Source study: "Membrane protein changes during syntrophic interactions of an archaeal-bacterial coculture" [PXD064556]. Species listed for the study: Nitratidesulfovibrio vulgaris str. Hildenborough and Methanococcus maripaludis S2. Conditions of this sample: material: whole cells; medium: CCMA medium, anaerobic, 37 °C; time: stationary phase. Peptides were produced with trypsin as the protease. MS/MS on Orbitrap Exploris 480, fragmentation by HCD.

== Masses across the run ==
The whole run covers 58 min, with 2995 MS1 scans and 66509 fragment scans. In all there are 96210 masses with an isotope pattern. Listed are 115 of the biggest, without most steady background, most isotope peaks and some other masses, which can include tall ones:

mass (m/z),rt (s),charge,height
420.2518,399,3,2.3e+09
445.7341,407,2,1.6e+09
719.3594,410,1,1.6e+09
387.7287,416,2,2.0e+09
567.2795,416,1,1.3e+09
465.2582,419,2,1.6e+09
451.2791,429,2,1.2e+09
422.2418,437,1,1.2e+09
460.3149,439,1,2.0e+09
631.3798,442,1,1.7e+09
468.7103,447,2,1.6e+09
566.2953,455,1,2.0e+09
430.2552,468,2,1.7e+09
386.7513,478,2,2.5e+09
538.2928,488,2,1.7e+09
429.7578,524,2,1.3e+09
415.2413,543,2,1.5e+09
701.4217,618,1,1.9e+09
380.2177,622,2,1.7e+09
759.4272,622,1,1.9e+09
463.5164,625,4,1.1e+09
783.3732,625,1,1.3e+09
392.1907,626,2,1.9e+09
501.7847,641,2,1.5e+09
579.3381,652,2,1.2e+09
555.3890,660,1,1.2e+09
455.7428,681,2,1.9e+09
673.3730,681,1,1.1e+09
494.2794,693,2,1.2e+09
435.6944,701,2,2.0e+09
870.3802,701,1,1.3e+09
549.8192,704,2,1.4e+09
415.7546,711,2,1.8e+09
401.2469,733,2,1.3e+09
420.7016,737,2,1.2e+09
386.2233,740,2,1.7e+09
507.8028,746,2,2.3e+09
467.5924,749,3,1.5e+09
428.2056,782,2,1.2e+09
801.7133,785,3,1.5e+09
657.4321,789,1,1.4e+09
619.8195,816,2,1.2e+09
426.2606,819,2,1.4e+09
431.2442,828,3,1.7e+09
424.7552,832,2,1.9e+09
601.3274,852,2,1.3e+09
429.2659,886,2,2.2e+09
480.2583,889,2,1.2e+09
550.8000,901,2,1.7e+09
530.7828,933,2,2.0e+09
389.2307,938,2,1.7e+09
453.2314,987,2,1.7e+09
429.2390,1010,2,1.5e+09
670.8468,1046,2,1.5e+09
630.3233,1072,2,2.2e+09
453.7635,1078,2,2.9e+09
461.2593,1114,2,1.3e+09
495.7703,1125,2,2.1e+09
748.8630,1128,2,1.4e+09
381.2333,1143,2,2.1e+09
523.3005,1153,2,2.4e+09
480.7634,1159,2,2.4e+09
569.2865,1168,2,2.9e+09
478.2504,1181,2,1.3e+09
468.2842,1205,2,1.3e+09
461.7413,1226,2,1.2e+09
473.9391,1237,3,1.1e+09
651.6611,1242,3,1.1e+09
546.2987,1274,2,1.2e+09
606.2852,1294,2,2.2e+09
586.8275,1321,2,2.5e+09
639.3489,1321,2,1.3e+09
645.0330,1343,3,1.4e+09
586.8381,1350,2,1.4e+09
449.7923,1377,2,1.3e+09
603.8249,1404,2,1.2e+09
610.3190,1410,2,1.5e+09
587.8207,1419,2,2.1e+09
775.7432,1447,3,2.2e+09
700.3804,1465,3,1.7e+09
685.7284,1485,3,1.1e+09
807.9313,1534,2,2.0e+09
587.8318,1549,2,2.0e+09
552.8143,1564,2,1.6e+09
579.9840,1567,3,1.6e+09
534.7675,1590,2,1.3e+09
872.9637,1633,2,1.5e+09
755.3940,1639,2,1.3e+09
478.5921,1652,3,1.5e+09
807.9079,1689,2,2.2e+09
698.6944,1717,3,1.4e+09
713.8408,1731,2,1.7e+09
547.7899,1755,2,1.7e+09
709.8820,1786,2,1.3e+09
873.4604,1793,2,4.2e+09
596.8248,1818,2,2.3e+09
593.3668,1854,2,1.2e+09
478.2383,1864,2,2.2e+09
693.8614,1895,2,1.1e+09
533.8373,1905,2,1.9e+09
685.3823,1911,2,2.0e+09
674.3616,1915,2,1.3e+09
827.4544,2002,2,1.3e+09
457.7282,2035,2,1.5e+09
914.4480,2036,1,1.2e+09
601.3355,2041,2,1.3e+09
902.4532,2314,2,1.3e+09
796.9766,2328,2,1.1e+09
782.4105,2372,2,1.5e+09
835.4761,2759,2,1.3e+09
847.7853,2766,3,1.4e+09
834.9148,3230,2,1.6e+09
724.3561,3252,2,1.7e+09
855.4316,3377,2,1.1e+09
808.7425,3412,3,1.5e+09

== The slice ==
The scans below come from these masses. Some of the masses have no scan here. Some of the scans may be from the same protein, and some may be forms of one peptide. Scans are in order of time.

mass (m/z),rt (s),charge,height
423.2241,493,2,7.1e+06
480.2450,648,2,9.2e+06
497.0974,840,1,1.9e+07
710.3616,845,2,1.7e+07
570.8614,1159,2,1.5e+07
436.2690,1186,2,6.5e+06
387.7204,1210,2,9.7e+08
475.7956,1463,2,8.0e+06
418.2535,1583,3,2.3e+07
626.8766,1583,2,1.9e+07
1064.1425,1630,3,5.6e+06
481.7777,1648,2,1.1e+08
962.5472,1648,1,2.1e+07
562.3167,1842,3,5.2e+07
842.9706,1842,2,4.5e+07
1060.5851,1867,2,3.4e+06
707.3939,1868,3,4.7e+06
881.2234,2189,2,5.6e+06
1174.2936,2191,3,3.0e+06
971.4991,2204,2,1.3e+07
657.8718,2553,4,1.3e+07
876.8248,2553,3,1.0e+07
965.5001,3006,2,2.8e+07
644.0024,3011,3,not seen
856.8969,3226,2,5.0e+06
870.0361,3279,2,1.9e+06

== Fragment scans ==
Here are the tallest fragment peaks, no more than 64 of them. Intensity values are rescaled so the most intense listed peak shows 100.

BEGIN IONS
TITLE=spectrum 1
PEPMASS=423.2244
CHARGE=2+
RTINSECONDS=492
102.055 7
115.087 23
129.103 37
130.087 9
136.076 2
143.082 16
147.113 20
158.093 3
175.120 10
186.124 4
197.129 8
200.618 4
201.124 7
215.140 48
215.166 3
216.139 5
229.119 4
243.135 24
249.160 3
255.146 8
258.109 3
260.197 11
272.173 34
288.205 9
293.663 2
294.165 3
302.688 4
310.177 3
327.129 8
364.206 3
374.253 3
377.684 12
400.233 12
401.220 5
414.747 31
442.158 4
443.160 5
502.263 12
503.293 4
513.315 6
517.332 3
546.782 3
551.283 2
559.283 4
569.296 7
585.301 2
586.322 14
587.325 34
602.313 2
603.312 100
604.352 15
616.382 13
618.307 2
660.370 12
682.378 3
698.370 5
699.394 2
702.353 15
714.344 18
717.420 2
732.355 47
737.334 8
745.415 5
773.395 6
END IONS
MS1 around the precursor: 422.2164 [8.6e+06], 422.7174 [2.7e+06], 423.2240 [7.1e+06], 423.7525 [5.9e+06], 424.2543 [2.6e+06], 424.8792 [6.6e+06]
Assignment: IETTEPR (0.99)
Source protein: Glutamyl-tRNA(Gln) amidotransferase subunit A (gatA, Q72DX1, Nitratidesulfovibrio vulgaris)
Peak labels:
E immonium: 102.055
y1-NH3: 158.093
y1: 175.120
a2: 215.140
b2: 243.135
y2-NH3: 255.146
y2: 272.173
y3: 401.220
y4: 502.263
y5-H2O: 585.301
y5: 603.312
y6-H2O: 714.344
y6: 732.355

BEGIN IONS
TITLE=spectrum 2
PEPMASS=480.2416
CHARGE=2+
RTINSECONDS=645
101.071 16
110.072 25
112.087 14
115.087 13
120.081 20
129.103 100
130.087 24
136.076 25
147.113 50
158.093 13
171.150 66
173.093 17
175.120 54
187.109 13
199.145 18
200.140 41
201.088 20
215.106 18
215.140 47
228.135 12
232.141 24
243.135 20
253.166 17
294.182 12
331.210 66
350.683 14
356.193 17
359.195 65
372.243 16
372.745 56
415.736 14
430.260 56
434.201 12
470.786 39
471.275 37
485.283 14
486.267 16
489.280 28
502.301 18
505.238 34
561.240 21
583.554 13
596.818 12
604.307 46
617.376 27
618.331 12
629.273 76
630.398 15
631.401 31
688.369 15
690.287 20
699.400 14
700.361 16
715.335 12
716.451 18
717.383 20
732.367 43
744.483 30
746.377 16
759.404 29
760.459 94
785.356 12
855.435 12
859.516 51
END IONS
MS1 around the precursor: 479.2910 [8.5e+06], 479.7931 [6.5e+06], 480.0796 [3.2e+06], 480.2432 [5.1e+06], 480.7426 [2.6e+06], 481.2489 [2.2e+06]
Assignment: AEAAIEEAR (0.85)
Source protein: Glutamyl-tRNA(Gln) amidotransferase subunit A (gatA, Q72DX1, Nitratidesulfovibrio vulgaris)
Peak labels:
R-NH3 immonium: 112.087
y1-NH3: 158.093
a2: 173.093
y1: 175.120
b2: 201.088
y6: 688.369
y7: 759.404

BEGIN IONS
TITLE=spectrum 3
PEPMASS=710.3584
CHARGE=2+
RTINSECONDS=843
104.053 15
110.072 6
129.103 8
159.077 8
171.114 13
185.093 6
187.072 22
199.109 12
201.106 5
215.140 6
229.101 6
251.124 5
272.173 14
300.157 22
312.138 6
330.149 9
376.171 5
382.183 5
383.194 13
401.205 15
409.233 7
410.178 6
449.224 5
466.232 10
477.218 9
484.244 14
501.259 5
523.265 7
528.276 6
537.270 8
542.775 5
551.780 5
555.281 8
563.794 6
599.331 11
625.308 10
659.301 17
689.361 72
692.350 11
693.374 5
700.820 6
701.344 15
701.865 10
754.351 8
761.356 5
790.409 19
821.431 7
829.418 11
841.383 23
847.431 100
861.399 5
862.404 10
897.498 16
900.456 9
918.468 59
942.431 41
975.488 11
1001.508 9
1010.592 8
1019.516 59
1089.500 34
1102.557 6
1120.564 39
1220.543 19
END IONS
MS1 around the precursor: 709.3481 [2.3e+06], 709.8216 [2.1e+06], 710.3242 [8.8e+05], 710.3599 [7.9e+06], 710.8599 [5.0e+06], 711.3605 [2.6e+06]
Assignment: DALTTAGTPTTAGSR (0.99)
Source protein: Glutamyl-tRNA(Gln) amidotransferase subunit A (gatA, Q72DX1, Nitratidesulfovibrio vulgaris)
Peak labels:
a2: 159.077
b2: 187.072
int. LT: 215.140
b3: 300.157
b4-H2O: 383.194
b4: 401.205
b5-H2O: 484.244
y11-H2O^2: 501.259
y12-H2O^2: 551.780
b6-H2O: 555.281
y7: 689.361
y8: 790.409
y9-H2O: 829.418
y9: 847.431
y10-H2O: 900.456
y10: 918.468
y11-H2O: 1001.508
y11: 1019.516
y12-H2O: 1102.557
y12: 1120.564
Looks chimeric with: TPMFTSESEHPR (2+), giving b2 199.109, y2 272.173, b3 330.149, y3 409.233, b4 477.218, y5 625.308, y6 754.351, y7 841.383, y8 942.431, y9 1089.500, y10 1220.543

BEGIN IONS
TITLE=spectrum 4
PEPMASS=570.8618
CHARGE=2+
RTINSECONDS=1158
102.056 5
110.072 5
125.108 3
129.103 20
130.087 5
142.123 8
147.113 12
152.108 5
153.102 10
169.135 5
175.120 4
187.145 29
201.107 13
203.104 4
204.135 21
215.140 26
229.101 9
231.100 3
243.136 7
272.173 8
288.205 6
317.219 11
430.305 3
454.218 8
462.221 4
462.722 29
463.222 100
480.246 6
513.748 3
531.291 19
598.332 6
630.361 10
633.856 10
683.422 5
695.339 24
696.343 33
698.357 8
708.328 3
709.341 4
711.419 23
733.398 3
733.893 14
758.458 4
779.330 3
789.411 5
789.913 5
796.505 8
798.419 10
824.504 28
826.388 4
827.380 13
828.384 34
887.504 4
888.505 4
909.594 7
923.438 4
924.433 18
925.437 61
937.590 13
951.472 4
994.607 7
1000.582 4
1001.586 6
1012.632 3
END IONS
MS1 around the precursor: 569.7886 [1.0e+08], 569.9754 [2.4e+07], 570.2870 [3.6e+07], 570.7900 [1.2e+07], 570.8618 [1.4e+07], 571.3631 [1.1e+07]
Assignment: LREAGAIILGK (0.98)
Source protein: Glutamyl-tRNA(Gln) amidotransferase subunit A (gatA, Q72DX1, Nitratidesulfovibrio vulgaris)
Peak labels:
E immonium: 102.056
y1-H2O: 129.103
y1-NH3: 130.087
y1: 147.113
y2: 204.135
y3: 317.219
y4: 430.305
b6: 598.332
a7: 683.422
b7: 711.419
a8: 796.505
b8: 824.504
a9: 909.594
b9: 937.590
b10: 994.607
Looks chimeric with: LEAEHQIEKVGGELR (3+), giving y1 175.120, b2 243.136, y2 288.205, y5 531.291, y6 630.361, y7 758.458, y8 887.504, y9 1000.582

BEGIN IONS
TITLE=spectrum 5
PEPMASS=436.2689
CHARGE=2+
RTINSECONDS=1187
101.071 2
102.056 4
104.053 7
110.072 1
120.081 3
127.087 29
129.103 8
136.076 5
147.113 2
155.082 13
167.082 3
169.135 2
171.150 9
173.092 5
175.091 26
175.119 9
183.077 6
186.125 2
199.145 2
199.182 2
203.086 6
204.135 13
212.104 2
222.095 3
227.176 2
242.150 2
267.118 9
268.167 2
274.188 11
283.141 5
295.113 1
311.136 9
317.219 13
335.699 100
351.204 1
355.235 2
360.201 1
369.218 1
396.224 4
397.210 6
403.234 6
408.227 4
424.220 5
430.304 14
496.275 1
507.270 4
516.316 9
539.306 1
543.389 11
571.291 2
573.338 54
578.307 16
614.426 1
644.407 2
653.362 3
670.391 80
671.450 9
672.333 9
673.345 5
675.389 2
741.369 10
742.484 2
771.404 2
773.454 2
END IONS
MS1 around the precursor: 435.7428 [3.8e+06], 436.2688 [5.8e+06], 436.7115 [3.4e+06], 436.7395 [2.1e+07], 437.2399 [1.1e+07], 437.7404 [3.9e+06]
Relative to scan 4, this peptide measures about 269.19 Da lighter. The peaks in common include that scan's y1, y2, y3 and y4.
Assignment: EAGAIILGK (0.99)
Source protein: Glutamyl-tRNA(Gln) amidotransferase subunit A (gatA, Q72DX1, Nitratidesulfovibrio vulgaris)
Peak labels:
a1: 102.056
y1-H2O: 129.103
y1: 147.113
a2: 173.092
b2-H2O: 183.077
y2-H2O: 186.125
y2: 204.135
b4-H2O: 311.136
y3: 317.219
b5-H2O: 424.220
y4: 430.304
y5: 543.389
y6: 614.426
y7: 671.450
y8: 742.484
Looks chimeric with: AMPGIEVR (2+), giving y1 175.119, b2 203.086, y2 274.188, y3 403.234, y4 516.316, y5 573.338, y6 670.391

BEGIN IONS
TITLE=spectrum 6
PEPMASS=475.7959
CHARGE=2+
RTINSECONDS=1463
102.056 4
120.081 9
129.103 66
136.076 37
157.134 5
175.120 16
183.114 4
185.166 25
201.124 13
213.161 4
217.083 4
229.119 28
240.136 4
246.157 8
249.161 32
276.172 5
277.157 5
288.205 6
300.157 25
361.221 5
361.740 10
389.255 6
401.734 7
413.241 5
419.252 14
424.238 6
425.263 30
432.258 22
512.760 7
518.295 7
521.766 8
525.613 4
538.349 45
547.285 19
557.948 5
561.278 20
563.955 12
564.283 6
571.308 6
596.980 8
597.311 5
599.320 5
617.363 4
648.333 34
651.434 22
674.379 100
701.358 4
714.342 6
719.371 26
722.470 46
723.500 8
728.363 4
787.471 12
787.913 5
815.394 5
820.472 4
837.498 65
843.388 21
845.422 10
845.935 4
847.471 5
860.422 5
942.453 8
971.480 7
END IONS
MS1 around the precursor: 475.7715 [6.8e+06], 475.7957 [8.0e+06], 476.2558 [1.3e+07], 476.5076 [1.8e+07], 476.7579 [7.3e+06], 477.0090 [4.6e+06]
Assignment: IDALLHLR (0.99)
Source protein: Glutamyl-tRNA(Gln) amidotransferase subunit A (gatA, Q72DX1, Nitratidesulfovibrio vulgaris)
Peak labels:
y1: 175.120
a2: 201.124
b2: 229.119
y2: 288.205
b3: 300.157
y6^2: 361.740
b4: 413.241
y7^2: 419.252
y3: 425.263
y4: 538.349
y5: 651.434
y6: 722.470
y7-NH3: 820.472
y7: 837.498
Looks chimeric with: LVDEARELEKATDAVSR (4+), giving b2 213.161, y3 361.221, y4 432.258, y5 547.285, y6 648.333, y7 719.371, y8 847.471

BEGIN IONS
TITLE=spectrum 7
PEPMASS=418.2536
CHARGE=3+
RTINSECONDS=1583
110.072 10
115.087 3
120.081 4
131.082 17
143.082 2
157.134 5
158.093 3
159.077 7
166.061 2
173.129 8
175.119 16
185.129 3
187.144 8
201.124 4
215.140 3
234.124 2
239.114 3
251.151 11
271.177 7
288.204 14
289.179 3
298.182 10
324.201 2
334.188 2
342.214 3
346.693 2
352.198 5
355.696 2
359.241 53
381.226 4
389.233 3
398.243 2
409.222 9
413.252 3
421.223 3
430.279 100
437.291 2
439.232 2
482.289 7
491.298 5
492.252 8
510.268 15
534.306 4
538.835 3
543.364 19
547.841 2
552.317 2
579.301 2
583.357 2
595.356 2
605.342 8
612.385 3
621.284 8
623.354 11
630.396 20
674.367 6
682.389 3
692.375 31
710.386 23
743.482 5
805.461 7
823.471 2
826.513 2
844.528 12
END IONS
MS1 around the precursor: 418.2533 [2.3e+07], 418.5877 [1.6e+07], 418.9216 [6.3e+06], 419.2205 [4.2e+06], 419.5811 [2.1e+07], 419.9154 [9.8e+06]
Assignment: SALHTLSLAAIR (0.99)
Source protein: Glutamyl-tRNA(Gln) amidotransferase subunit A (gatA, Q72DX1, Nitratidesulfovibrio vulgaris)
Peak labels:
H immonium: 110.072
int. AA-CO: 115.087
a2: 131.082
int. AA: 143.082
int. AL-CO: 157.134
y1-NH3: 158.093
b2: 159.077
int. LS-CO: 173.129
y1: 175.119
int. AL: 185.129
int. TL-CO: 187.144
int. LS: 201.124
int. TL: 215.140
int. HT: 239.114
int. LH: 251.151
y2-NH3: 271.177
y2: 288.204
int. LHT-H2O: 334.188
y3-NH3: 342.214
b7-H2O^2: 346.693
int. LHT: 352.198
b7^2: 355.696
y3: 359.241
a4: 381.226
b4: 409.222
y4-NH3: 413.252
y4: 430.279
int. HTLS: 439.232
y9-H2O^2: 482.289
y9^2: 491.298
b5: 510.268
y10-H2O^2: 538.835
y5: 543.364
y10^2: 547.841
y11^2: 583.357
a6: 595.356
b6-H2O: 605.342
y6-H2O: 612.385
b6: 623.354
y6: 630.396
a7: 682.389
b7-H2O: 692.375
b7: 710.386
y7: 743.482
b8-H2O: 805.461
b8: 823.471
y8-H2O: 826.513
y8: 844.528

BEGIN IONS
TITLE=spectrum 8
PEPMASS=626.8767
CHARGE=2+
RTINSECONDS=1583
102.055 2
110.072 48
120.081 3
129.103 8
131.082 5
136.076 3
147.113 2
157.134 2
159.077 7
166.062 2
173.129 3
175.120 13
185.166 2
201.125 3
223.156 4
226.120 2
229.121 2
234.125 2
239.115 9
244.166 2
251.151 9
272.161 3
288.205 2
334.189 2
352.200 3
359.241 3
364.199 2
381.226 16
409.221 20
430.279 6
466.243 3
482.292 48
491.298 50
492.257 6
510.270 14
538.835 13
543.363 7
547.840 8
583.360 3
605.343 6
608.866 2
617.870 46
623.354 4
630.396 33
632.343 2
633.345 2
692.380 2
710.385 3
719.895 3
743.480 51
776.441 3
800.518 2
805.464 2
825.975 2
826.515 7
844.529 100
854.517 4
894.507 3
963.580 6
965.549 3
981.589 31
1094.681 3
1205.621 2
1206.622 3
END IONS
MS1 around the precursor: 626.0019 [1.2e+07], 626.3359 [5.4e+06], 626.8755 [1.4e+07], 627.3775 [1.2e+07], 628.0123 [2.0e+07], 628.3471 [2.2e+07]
Same neutral mass as scan 7, in a different charge state and at about the same time. Recurring here: scan 7's y4, y5, y6, y7, y8, y9^2, y10^2 and y11^2.
Assignment: SALHTLSLAAIR (0.99)
Source protein: Glutamyl-tRNA(Gln) amidotransferase subunit A (gatA, Q72DX1, Nitratidesulfovibrio vulgaris)
Peak labels:
H immonium: 110.072
a2: 131.082
b2: 159.077
int. LS-CO: 173.129
y1: 175.120
int. LS: 201.125
int. LH-CO: 223.156
int. HT: 239.115
a3: 244.166
int. LH: 251.151
b3: 272.161
y2: 288.205
int. LHT-H2O: 334.189
int. LHT: 352.200
y3: 359.241
a4: 381.226
b4: 409.221
y4: 430.279
y9-H2O^2: 482.292
y9^2: 491.298
b5-H2O: 492.257
b5: 510.270
y10-H2O^2: 538.835
y5: 543.363
y10^2: 547.840
y11^2: 583.360
b6-H2O: 605.343
prec-H2O^2: 617.870
b6: 623.354
y6: 630.396
b7-H2O: 692.380
b7: 710.385
y7: 743.480
b8-H2O: 805.464
y8-H2O: 826.515
y8: 844.529
b9: 894.507
y9-H2O: 963.580
b10: 965.549
y9: 981.589
y10: 1094.681

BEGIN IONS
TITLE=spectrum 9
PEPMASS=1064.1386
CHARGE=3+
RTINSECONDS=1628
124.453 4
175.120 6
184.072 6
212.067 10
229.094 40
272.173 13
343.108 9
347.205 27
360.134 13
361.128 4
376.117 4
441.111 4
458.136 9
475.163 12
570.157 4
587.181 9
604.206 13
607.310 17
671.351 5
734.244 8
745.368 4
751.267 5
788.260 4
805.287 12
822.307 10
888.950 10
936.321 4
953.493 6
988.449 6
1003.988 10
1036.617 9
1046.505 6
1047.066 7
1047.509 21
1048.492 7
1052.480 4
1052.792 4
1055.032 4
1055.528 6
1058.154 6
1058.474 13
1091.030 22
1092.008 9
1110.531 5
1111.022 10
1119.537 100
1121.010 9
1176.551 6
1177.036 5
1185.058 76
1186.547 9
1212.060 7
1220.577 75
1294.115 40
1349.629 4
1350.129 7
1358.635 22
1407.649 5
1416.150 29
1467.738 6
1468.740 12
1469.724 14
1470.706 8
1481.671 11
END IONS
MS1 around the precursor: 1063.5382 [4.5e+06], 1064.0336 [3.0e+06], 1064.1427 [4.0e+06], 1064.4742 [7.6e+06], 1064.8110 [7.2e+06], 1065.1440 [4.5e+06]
Assignment: NNMDEFAMGSSTENSAYKPTRNPWDTAR (0.99)
Source protein: Glutamyl-tRNA(Gln) amidotransferase subunit A (gatA, Q72DX1, Nitratidesulfovibrio vulgaris)
Peak labels:
y1: 175.120
b2-NH3: 212.067
b2: 229.094
b3-NH3: 343.108
y3: 347.205
b3: 360.134
int. MDE: 376.117
b4-NH3: 458.136
b4: 475.163
b5-NH3: 587.181
b5: 604.206
y10^2: 607.310
y11^2: 671.351
b6-NH3: 734.244
y6: 745.368
b6: 751.267
b7-NH3: 805.287
b7: 822.307
y15^2: 888.950
b8-NH3: 936.321
y17^2: 1003.988
y18^2: 1047.509
prec-H2O^3: 1058.154
prec-NH3^3: 1058.474
y19^2: 1091.030
y20-H2O^2: 1110.531
y20-NH3^2: 1111.022
y20^2: 1119.537
y21-NH3^2: 1176.551
y21^2: 1185.058
y22-NH3^2: 1212.060
y22^2: 1220.577
y23^2: 1294.115
y24-H2O^2: 1349.629
y24-NH3^2: 1350.129
y24^2: 1358.635
y25-NH3^2: 1407.649
y25^2: 1416.150
y26^2: 1481.671

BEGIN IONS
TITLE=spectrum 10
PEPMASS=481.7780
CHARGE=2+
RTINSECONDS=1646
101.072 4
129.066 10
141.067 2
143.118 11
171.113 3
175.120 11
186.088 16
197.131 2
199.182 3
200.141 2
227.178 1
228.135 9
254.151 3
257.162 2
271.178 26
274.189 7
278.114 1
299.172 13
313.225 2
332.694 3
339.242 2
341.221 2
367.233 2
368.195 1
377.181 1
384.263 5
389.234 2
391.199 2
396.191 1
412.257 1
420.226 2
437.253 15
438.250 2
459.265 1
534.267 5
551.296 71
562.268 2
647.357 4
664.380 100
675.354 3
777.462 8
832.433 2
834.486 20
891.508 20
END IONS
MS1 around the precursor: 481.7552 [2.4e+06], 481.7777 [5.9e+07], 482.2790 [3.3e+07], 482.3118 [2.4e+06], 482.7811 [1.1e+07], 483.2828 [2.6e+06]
Assignment: AGGLLNYVR (0.99)
Source protein: Aconitate hydratase A (DVU_1064, Q72D65, Nitratidesulfovibrio vulgaris)
Peak labels:
a2: 101.072
b2: 129.066
int. GL-CO: 143.118
int. GL: 171.113
y1: 175.120
b3: 186.088
int. LL-CO: 199.182
int. LN-CO: 200.141
int. LL: 227.178
int. LN: 228.135
y2-NH3: 257.162
a4: 271.178
y2: 274.189
int. NY: 278.114
b4: 299.172
y5^2: 332.694
int. LLN: 341.221
int. NYV: 377.181
a5: 384.263
y6^2: 389.234
int. LNY: 391.199
b5: 412.257
y3-NH3: 420.226
y3: 437.253
y4-NH3: 534.267
y4: 551.296
y5-NH3: 647.357
y5: 664.380
y6: 777.462
y7: 834.486
y8: 891.508

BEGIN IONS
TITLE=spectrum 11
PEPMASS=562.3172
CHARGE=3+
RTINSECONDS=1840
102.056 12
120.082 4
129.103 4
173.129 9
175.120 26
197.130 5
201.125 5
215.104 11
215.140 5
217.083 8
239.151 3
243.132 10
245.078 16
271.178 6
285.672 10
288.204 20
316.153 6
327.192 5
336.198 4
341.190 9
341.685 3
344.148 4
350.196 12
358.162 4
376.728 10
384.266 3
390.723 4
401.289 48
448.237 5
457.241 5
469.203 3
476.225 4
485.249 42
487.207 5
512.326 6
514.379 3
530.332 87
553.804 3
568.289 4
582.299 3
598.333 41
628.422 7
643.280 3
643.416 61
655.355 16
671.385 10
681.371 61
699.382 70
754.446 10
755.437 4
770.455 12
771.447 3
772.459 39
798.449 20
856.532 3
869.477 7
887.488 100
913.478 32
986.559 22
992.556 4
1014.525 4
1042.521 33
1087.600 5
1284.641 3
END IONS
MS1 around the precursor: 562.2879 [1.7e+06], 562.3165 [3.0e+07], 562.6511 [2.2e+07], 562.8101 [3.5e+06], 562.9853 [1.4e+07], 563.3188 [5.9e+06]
Assignment: VRNDLTVDELEIIR (0.99)
Source protein: Aconitate hydratase A (DVU_1064, Q72D65, Nitratidesulfovibrio vulgaris)
Peak labels:
E immonium: 102.056
int. TV-CO: 173.129
y1: 175.120
int. LT-H2O: 197.130
int. TV: 201.125
int. VD: 215.104
int. LT: 215.140
int. DE-CO: 217.083
b2-NH3: 239.151
int. DE: 245.078
y2-NH3: 271.178
y2: 288.204
int. TVD: 316.153
b6-H2O^2: 341.190
int. VDE: 344.148
b6^2: 350.196
int. DEL: 358.162
y3-NH3: 384.266
b7-H2O^2: 390.723
y3: 401.289
b8-H2O^2: 448.237
b8^2: 457.241
b4: 485.249
int. DELE: 487.207
y4-H2O: 512.326
y4: 530.332
b5: 598.333
y5: 643.416
a6: 671.385
b6-H2O: 681.371
b6: 699.382
y6-H2O: 754.446
y6-NH3: 755.437
a7: 770.455
y6: 772.459
b7: 798.449
y7-H2O: 869.477
y7: 887.488
b8: 913.478
y8: 986.559
a9: 1014.525
b9: 1042.521
y9: 1087.600
b11: 1284.641

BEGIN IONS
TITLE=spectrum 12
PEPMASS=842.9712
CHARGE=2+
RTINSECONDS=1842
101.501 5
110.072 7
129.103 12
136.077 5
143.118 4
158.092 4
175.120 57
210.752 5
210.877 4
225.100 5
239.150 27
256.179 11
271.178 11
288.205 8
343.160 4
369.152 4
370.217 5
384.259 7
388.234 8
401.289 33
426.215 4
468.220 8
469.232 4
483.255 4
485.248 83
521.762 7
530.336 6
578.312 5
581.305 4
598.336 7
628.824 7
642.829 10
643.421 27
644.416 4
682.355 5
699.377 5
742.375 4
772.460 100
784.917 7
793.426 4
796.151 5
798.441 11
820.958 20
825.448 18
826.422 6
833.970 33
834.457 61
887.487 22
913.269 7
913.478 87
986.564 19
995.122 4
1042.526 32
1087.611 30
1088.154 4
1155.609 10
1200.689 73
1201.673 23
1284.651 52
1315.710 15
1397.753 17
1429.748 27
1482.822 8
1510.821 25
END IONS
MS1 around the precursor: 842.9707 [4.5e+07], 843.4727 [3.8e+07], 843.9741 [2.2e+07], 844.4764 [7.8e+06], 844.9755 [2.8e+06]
The same neutral mass as scan 11, at another charge and at about the same time. Shared peaks include scan 11's y2, y3, y4, y5, y6, y7, y8 and y9.
Assignment: VRNDLTVDELEIIR (0.99)
Source protein: Aconitate hydratase A (DVU_1064, Q72D65, Nitratidesulfovibrio vulgaris)
Peak labels:
y1-NH3: 158.092
y1: 175.120
b2-NH3: 239.150
b2: 256.179
y2-NH3: 271.178
y2: 288.205
b3: 370.217
y3-NH3: 384.259
y3: 401.289
b4-NH3: 468.220
b4: 485.248
b9^2: 521.762
y4: 530.336
b10^2: 578.312
b5-NH3: 581.305
b5: 598.336
b11^2: 642.829
y5: 643.421
b6-NH3: 682.355
b6: 699.377
y6: 772.460
y13-NH3^2: 784.917
y13^2: 793.426
b7: 798.441
prec-H2O^2: 833.970
prec-NH3^2: 834.457
y7: 887.487
b8: 913.478
y8: 986.564
b9: 1042.526
y9: 1087.611
b10: 1155.609
y10: 1200.689
b11: 1284.651
y11: 1315.710
b12: 1397.753
y12: 1429.748
a13: 1482.822
b13: 1510.821

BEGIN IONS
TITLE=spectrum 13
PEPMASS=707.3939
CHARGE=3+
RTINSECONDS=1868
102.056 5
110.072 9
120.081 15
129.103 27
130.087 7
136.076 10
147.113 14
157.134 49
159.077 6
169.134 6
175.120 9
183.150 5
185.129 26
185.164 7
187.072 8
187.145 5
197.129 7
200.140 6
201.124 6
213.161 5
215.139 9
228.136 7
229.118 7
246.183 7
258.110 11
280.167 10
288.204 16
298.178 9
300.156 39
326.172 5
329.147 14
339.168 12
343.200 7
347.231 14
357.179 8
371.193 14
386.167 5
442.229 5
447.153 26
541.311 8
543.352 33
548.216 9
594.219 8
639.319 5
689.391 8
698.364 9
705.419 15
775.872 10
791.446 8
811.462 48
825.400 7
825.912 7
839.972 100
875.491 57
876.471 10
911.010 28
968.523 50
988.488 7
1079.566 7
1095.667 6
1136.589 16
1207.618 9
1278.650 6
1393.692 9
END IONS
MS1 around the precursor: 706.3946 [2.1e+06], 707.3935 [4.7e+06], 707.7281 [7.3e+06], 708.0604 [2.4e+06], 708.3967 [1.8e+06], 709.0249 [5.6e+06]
Assignment: ALDAAGPDASRPLWGVPVTVK (0.99)
Source protein: Glutamyl-tRNA(Gln) amidotransferase subunit A (gatA, Q72DX1, Nitratidesulfovibrio vulgaris)
Peak labels:
y1-H2O: 129.103
y1-NH3: 130.087
y1: 147.113
a2: 157.134
int. AS: 159.077
int. VP-CO: 169.134
b2: 185.129
int. DA: 187.072
int. VP: 197.129
int. VT: 201.124
y4-NH3^2: 215.139
int. LD: 229.118
y2: 246.183
int. DAA: 258.110
int. PVT-H2O: 280.167
int. PVT: 298.178
b3: 300.156
a4: 343.200
y3: 347.231
b4: 371.193
b5: 442.229
y5: 543.352
y13^2: 705.419
y15^2: 811.462
y16^2: 839.972
y17^2: 875.491
y18^2: 911.010
y19^2: 968.523
y10: 1095.667

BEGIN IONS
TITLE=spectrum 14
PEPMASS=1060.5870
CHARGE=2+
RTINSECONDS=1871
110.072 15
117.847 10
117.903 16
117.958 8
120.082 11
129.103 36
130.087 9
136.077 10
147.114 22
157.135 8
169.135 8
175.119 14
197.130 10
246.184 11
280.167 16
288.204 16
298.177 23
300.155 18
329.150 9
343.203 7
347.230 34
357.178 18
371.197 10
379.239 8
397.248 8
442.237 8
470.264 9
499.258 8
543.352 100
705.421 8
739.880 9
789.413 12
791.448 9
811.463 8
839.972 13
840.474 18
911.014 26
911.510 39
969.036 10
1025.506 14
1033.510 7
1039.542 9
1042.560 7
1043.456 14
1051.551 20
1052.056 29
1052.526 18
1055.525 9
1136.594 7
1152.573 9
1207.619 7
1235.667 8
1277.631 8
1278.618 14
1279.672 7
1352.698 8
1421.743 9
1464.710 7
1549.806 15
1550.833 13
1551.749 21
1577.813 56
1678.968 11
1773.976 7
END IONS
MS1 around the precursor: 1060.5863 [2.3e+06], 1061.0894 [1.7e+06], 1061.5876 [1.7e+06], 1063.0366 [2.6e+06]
Same neutral mass as scan 13, in a different charge state and at about the same time. Recurring here: scan 13's y1, y2, y3, y5, y13^2, y15^2, y16^2 and y18^2.
Assignment: ALDAAGPDASRPLWGVPVTVK (0.99)
Source protein: Glutamyl-tRNA(Gln) amidotransferase subunit A (gatA, Q72DX1, Nitratidesulfovibrio vulgaris)
Peak labels:
y1-H2O: 129.103
y1-NH3: 130.087
y1: 147.114
a2: 157.135
int. VP-CO: 169.135
int. VP: 197.130
y2: 246.184
int. PVT-H2O: 280.167
int. PVT: 298.177
b3: 300.155
a4: 343.203
y3: 347.230
b4: 371.197
int. VPVT: 397.248
b5: 442.237
b6: 499.258
y5: 543.352
y13^2: 705.421
b15^2: 739.880
b16^2: 789.413
y15^2: 811.463
y16^2: 839.972
y16^2 13C: 840.474
y18^2: 911.014
y18^2 13C: 911.510
b11: 1025.506
prec-NH3^2: 1052.056
b13: 1235.667
b14: 1421.743
b16: 1577.813
y16: 1678.968

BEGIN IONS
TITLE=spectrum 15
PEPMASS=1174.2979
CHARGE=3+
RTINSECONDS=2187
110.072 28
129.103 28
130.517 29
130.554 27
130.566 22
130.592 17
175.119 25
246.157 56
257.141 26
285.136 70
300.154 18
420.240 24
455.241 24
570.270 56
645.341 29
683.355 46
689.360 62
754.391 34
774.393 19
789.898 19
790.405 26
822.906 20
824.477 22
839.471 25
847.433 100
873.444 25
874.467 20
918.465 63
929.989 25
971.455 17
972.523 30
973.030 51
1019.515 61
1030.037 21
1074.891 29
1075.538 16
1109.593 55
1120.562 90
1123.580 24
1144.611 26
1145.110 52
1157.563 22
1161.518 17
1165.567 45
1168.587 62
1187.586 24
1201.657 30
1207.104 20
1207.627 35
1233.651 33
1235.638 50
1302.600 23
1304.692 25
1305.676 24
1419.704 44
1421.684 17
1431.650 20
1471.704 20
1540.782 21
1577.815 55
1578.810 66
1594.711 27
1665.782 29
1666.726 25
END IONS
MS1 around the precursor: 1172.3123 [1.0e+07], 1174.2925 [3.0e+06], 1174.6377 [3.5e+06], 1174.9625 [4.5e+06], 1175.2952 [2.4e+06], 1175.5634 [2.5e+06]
Relative to scan 3, this peptide measures about 2101.17 Da heavier. Shared peaks include that scan's y7, y8, y9, y10, y11 and y12.
Assignment: ALDAAGPDASRPLWGVPVTVKDALTTAGTPTTAGSR (0.90)
Source protein: Glutamyl-tRNA(Gln) amidotransferase subunit A (gatA, Q72DX1, Nitratidesulfovibrio vulgaris)
Peak labels:
y1: 175.119
b3: 300.154
y7: 689.360
y16^2: 774.393
y8: 790.405
y9: 847.433
y18^2: 874.467
y10: 918.465
y20^2: 972.523
y20^2 13C: 973.030
y11: 1019.515
y12: 1120.562
b23^2: 1144.611
b23^2 13C: 1145.110
y13: 1233.651
b13: 1235.638
y14: 1304.692
y15: 1419.704
b16: 1577.815
b16 13C: 1578.810

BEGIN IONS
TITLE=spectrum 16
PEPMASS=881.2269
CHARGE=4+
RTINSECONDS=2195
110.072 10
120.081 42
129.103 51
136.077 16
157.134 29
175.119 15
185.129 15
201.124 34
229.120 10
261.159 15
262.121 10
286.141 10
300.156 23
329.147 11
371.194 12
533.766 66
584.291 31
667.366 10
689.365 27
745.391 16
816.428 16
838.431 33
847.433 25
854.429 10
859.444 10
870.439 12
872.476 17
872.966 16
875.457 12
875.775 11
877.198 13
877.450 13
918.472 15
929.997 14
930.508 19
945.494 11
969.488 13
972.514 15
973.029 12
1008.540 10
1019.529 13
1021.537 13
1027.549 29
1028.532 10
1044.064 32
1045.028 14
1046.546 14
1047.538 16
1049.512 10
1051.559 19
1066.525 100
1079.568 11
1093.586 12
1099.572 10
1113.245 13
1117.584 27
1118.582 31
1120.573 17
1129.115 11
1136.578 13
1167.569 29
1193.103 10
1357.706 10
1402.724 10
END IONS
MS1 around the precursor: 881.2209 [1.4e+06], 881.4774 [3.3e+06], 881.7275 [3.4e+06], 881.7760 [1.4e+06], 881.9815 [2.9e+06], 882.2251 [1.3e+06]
Assignment: ALDAAGPDASRPLWGVPVTVKDALTTAGTPTTAGSR as its M+1 isotope (0.90)
Source protein: Glutamyl-tRNA(Gln) amidotransferase subunit A (gatA, Q72DX1, Nitratidesulfovibrio vulgaris)
Peak labels:
a2: 157.134
y1: 175.119
b2: 185.129
b3: 300.156
b4: 371.194
y7: 689.365
y9: 847.433
y10: 918.472
y20^2: 972.514
y11: 1019.529
b21^2: 1051.559
y12: 1120.573
b28-NH3^2: 1357.706

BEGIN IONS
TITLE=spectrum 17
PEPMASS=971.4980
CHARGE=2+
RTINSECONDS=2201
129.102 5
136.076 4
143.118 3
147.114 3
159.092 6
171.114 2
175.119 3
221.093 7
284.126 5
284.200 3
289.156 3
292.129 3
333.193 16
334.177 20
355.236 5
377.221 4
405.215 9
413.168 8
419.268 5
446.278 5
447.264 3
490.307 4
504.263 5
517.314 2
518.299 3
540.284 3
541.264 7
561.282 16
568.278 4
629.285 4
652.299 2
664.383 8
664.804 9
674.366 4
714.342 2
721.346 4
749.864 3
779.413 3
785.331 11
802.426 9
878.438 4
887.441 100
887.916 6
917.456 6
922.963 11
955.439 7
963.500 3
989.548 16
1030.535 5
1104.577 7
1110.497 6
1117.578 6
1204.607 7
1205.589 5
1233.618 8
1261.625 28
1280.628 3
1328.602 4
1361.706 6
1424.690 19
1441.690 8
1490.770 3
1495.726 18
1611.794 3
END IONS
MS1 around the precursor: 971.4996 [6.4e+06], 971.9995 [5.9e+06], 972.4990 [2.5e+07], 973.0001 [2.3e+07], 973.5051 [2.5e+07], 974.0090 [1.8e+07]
Assignment: YGLIAYGSSLDQIGPMTR (0.99)
Source protein: Glutamyl-tRNA(Gln) amidotransferase subunit A (gatA, Q72DX1, Nitratidesulfovibrio vulgaris)
Peak labels:
Y immonium: 136.076
y1: 175.119
b2: 221.093
int. GLI: 284.200
int. AYG: 292.129
b3: 334.177
int. GLIA: 355.236
int. IAYG: 405.215
a4: 419.268
b4: 447.264
a5: 490.307
y4: 504.263
b5: 518.299
y5: 561.282
y6: 674.366
y7: 802.426
y8: 917.456
y9: 1030.535
y10: 1117.578
y11: 1204.607
y12: 1261.625
y13: 1424.690
y14: 1495.726

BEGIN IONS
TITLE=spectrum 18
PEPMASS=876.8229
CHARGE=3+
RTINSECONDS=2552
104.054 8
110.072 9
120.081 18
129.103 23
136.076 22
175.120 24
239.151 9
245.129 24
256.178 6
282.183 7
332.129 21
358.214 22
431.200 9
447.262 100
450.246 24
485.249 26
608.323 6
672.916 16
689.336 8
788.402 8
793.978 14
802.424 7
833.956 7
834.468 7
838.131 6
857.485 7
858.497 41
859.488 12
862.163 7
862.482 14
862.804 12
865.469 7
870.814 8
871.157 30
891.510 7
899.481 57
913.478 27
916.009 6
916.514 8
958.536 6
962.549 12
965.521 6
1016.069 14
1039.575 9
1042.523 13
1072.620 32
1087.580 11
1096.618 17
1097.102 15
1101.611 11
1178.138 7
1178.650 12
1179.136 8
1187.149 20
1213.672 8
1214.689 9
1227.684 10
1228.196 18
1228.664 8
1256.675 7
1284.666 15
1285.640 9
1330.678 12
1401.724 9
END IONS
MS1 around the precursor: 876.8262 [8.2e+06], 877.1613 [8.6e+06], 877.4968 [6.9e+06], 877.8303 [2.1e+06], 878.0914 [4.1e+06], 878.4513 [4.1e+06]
Compared with scan 11, the neutral mass is about 943.52 Da heavier. The peaks in common include that scan's b4, b8, b9, b11 and y1.
Assignment: VRNDLTVDELEIIRAGGLLNYVR (0.99)
Source protein: Aconitate hydratase A (DVU_1064, Q72D65, Nitratidesulfovibrio vulgaris)
Peak labels:
b2-NH3^2: 120.081
Y immonium: 136.076
y1: 175.120
b2-NH3: 239.151
b2: 256.178
b4: 485.249
y12^2: 672.916
y14^2: 793.978
b14^2: 833.956
y15^2: 858.497
prec-H2O^3: 870.814
prec-NH3^3: 871.157
y8: 891.510
b8: 913.478
y16^2: 916.009
y16^2 13C: 916.514
y9: 962.549
y18^2: 1016.069
b19^2: 1039.575
b9: 1042.523
y19^2: 1072.620
b20^2: 1096.618
y10-NH3: 1101.611
b21^2: 1178.138
y21-NH3^2: 1178.650
y21^2: 1187.149
b22^2: 1227.684
b22^2 13C: 1228.196
y22-NH3^2: 1256.675
b11: 1284.666

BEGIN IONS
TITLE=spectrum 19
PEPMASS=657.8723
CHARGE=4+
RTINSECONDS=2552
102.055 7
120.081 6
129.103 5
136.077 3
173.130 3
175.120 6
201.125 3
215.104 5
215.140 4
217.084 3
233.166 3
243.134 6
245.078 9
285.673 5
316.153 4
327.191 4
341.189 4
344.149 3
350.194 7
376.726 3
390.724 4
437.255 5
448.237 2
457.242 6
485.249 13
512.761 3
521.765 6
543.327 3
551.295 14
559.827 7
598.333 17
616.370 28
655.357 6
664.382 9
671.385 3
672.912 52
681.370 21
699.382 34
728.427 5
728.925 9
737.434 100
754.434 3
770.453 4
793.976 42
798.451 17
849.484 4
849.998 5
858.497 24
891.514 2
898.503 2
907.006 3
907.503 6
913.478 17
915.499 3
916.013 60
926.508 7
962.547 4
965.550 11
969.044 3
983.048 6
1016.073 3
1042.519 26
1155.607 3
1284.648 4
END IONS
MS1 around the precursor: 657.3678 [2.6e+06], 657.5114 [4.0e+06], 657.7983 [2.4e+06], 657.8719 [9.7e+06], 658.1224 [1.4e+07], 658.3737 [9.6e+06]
The same neutral mass as scan 18, at another charge and at about the same time. Shared peaks include scan 18's y1, y8, y9, y12^2, y14^2, y15^2, y16^2 and y18^2.
Assignment: VRNDLTVDELEIIRAGGLLNYVR (0.99)
Source protein: Aconitate hydratase A (DVU_1064, Q72D65, Nitratidesulfovibrio vulgaris)
Peak labels:
E immonium: 102.055
b2-NH3^2: 120.081
Y immonium: 136.077
int. TV-CO: 173.130
y1: 175.120
int. TV: 201.125
int. VD: 215.104
int. LT: 215.140
int. DE-CO: 217.084
int. EL: 243.134
int. DE: 245.078
int. TVD: 316.153
b6-H2O^2: 341.189
int. VDE: 344.149
b6^2: 350.194
b7-H2O^2: 390.724
y3: 437.255
b8-H2O^2: 448.237
b8^2: 457.242
b4: 485.249
b9-H2O^2: 512.761
b9^2: 521.765
y4: 551.295
y10^2: 559.827
b5: 598.333
y11^2: 616.370
y5: 664.382
a6: 671.385
y12^2: 672.912
b6-H2O: 681.370
b6: 699.382
y13-H2O^2: 728.427
y13-NH3^2: 728.925
y13^2: 737.434
a7: 770.453
y14^2: 793.976
b7: 798.451
y15^2: 858.497
y8: 891.514
y16-H2O^2: 907.006
y16-NH3^2: 907.503
b8: 913.478
y16^2: 916.013
b17^2: 926.508
y9: 962.547
y17^2: 965.550
b18^2: 983.048
y18^2: 1016.073
b9: 1042.519
b10: 1155.607
b11: 1284.648

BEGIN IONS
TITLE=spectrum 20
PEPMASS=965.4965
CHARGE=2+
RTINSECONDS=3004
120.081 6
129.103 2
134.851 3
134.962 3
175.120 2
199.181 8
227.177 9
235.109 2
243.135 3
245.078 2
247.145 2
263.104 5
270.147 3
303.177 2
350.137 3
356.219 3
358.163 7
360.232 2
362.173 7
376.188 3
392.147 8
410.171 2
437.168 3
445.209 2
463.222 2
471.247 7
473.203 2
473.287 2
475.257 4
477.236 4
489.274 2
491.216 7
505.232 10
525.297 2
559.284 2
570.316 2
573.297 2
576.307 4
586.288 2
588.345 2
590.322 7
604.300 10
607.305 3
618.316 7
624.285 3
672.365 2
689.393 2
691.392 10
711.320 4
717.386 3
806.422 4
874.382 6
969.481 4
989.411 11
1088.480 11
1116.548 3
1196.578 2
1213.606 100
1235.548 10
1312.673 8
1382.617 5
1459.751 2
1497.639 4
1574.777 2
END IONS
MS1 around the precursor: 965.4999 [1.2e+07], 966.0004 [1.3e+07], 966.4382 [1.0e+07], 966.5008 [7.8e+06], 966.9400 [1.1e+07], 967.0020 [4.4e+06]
Assignment: ILEDFVPFYDAFAVQR (0.99)
Source protein: Glutamyl-tRNA(Gln) amidotransferase subunit A (gatA, Q72DX1, Nitratidesulfovibrio vulgaris)
Peak labels:
F immonium: 120.081
y1: 175.120
a2: 199.181
b2: 227.177
int. DF-CO: 235.109
int. LE: 243.135
int. ED: 245.078
int. FV: 247.145
int. DF: 263.104
y2: 303.177
int. YDA: 350.137
b3: 356.219
int. LED: 358.163
int. DFV: 362.173
int. EDF: 392.147
b4: 471.247
y4: 473.287
int. EDFV: 491.216
int. LEDF: 505.232
a5: 590.322
y10^2: 607.305
b5: 618.316
a6: 689.393
y6: 691.392
b6: 717.386
y7: 806.422
y8: 969.481
y9: 1116.548
y10-NH3: 1196.578
y10: 1213.606
y11: 1312.673
y12: 1459.751
y13: 1574.777
Looks chimeric with: ISSFDFFVDYSGSMAMK (2+), giving y6 624.285, y7 711.320, y8 874.382, y9 989.411, y10 1088.480, y11 1235.548, y12 1382.617, y13 1497.639

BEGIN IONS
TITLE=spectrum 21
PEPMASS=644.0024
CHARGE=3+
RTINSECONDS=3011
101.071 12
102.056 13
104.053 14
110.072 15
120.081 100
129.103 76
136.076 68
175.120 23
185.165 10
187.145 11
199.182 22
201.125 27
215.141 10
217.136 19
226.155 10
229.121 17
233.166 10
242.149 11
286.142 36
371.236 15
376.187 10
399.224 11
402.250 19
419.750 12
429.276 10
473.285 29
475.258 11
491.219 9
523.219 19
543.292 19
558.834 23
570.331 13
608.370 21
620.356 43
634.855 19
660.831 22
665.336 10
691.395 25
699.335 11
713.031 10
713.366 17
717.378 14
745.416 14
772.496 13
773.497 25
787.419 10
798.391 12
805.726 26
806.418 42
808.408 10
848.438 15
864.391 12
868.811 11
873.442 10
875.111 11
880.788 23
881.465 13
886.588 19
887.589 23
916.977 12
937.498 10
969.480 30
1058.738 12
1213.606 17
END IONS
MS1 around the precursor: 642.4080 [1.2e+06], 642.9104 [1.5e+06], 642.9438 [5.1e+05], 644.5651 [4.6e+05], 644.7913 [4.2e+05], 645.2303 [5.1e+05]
The same neutral mass as scan 20, at another charge and at about the same time. The peaks in common include that scan's b6, y1, y4, y6, y7, y8 and y10.
Assignment: ILEDFVPFYDAFAVQR (0.99)
Source protein: Glutamyl-tRNA(Gln) amidotransferase subunit A (gatA, Q72DX1, Nitratidesulfovibrio vulgaris)
Peak labels:
Q immonium: 101.071
E immonium: 102.056
F immonium: 120.081
Y immonium: 136.076
y1: 175.120
a2: 199.182
y3: 402.250
y4: 473.285
int. EDFV: 491.219
int. PFYD: 523.219
y5: 620.356
y6: 691.395
b6: 717.378
y7: 806.418
y8: 969.480
y10: 1213.606

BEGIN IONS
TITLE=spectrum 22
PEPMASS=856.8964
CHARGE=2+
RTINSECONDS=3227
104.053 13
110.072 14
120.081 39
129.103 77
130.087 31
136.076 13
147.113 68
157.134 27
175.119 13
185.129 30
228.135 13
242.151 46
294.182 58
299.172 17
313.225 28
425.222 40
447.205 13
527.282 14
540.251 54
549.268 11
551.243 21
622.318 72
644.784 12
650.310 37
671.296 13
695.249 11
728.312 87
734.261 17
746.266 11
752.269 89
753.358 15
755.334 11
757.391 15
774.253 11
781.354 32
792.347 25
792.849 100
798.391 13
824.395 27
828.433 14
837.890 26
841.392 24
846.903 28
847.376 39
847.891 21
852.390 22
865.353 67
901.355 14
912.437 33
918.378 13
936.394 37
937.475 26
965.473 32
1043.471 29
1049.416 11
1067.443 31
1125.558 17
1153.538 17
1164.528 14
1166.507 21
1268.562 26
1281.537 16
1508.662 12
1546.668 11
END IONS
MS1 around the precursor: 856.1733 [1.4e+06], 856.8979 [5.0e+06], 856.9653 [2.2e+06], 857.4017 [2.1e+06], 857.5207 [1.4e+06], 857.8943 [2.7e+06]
Assignment: not identified

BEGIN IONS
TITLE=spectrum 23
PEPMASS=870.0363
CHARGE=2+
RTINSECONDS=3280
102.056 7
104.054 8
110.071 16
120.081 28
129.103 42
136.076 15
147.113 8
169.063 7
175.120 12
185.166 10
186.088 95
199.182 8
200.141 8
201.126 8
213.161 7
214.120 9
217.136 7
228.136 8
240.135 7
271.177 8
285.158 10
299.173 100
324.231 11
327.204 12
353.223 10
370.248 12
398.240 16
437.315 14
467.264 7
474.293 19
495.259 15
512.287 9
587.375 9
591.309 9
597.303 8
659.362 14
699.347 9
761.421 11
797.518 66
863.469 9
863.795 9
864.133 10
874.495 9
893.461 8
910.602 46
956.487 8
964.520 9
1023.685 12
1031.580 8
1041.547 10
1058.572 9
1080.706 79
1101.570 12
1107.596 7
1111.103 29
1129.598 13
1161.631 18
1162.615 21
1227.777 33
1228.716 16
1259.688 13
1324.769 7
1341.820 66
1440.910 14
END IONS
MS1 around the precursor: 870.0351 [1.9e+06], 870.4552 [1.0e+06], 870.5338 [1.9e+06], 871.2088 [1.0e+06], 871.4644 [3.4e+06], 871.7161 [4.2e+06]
Assignment: ANLVNFGILPLILVDK (0.99)
Source protein: Aconitate hydratase A (DVU_1064, Q72D65, Nitratidesulfovibrio vulgaris)
Peak labels:
F immonium: 120.081
y1-H2O: 129.103
y1: 147.113
b2-NH3: 169.063
int. LV-CO: 185.166
b2: 186.088
int. NL-CO: 200.141
int. LV: 213.161
int. VN: 214.120
int. NL: 228.136
a3: 271.177
b3: 299.173
int. ILP: 324.231
int. NLV: 327.204
a4: 370.248
b4: 398.240
int. ILPL: 437.315
y4: 474.293
b5-NH3: 495.259
b5: 512.287
y5: 587.375
b6: 659.362
b7-NH3: 699.347
y7: 797.518
y8: 910.602
y9: 1023.685
y10: 1080.706
y11: 1227.777
y12: 1341.820

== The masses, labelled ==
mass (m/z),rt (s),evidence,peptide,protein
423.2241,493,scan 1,IETTEPR,gatA
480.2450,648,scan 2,AEAAIEEAR,gatA
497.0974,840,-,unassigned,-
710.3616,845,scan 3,DALTTAGTPTTAGSR,gatA
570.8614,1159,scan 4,LREAGAIILGK,gatA
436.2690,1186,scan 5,EAGAIILGK,gatA
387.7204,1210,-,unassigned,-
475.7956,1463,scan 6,IDALLHLR,gatA
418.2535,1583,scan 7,SALHTLSLAAIR,gatA
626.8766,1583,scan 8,SALHTLSLAAIR,gatA
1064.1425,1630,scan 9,NNMDEFAMGSSTENSAYKPTRNPWDTAR,gatA
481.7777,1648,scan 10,AGGLLNYVR,Aconitate hydratase A (Q72D65)
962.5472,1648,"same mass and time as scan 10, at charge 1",AGGLLNYVR,Aconitate hydratase A (Q72D65)
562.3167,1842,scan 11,VRNDLTVDELEIIR,Aconitate hydratase A (Q72D65)
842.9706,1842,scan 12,VRNDLTVDELEIIR,Aconitate hydratase A (Q72D65)
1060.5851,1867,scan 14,ALDAAGPDASRPLWGVPVTVK,gatA
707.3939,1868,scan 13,ALDAAGPDASRPLWGVPVTVK,gatA
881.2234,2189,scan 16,ALDAAGPDASRPLWGVPVTVKDALTTAGTPTTAGSR as its M+1 isotope,gatA
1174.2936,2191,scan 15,ALDAAGPDASRPLWGVPVTVKDALTTAGTPTTAGSR,gatA
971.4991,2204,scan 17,YGLIAYGSSLDQIGPMTR,gatA
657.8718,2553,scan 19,VRNDLTVDELEIIRAGGLLNYVR,Aconitate hydratase A (Q72D65)
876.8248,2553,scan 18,VRNDLTVDELEIIRAGGLLNYVR,Aconitate hydratase A (Q72D65)
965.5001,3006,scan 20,ILEDFVPFYDAFAVQR,gatA
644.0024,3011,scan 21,ILEDFVPFYDAFAVQR,gatA
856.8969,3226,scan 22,unassigned,-
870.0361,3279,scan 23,ANLVNFGILPLILVDK,Aconitate hydratase A (Q72D65)

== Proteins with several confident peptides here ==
- Scans 1, 2, 3, 4, 5, 6, 7, 8, 9, 13, 14, 15, 16, 17, 20 and 21: 12 peptides of Glutamyl-tRNA(Gln) amidotransferase subunit A (gatA, Q72DX1, Nitratidesulfovibrio vulgaris). These scans cover residues 2-13, 34-148 and 200-217 of its 489 residues.
- Scans 10, 11, 12, 18, 19 and 23: 4 peptides of Aconitate hydratase A (DVU_1064, Q72D65, Nitratidesulfovibrio vulgaris). These scans cover residues 562-577 and 614-636 of its 642 residues.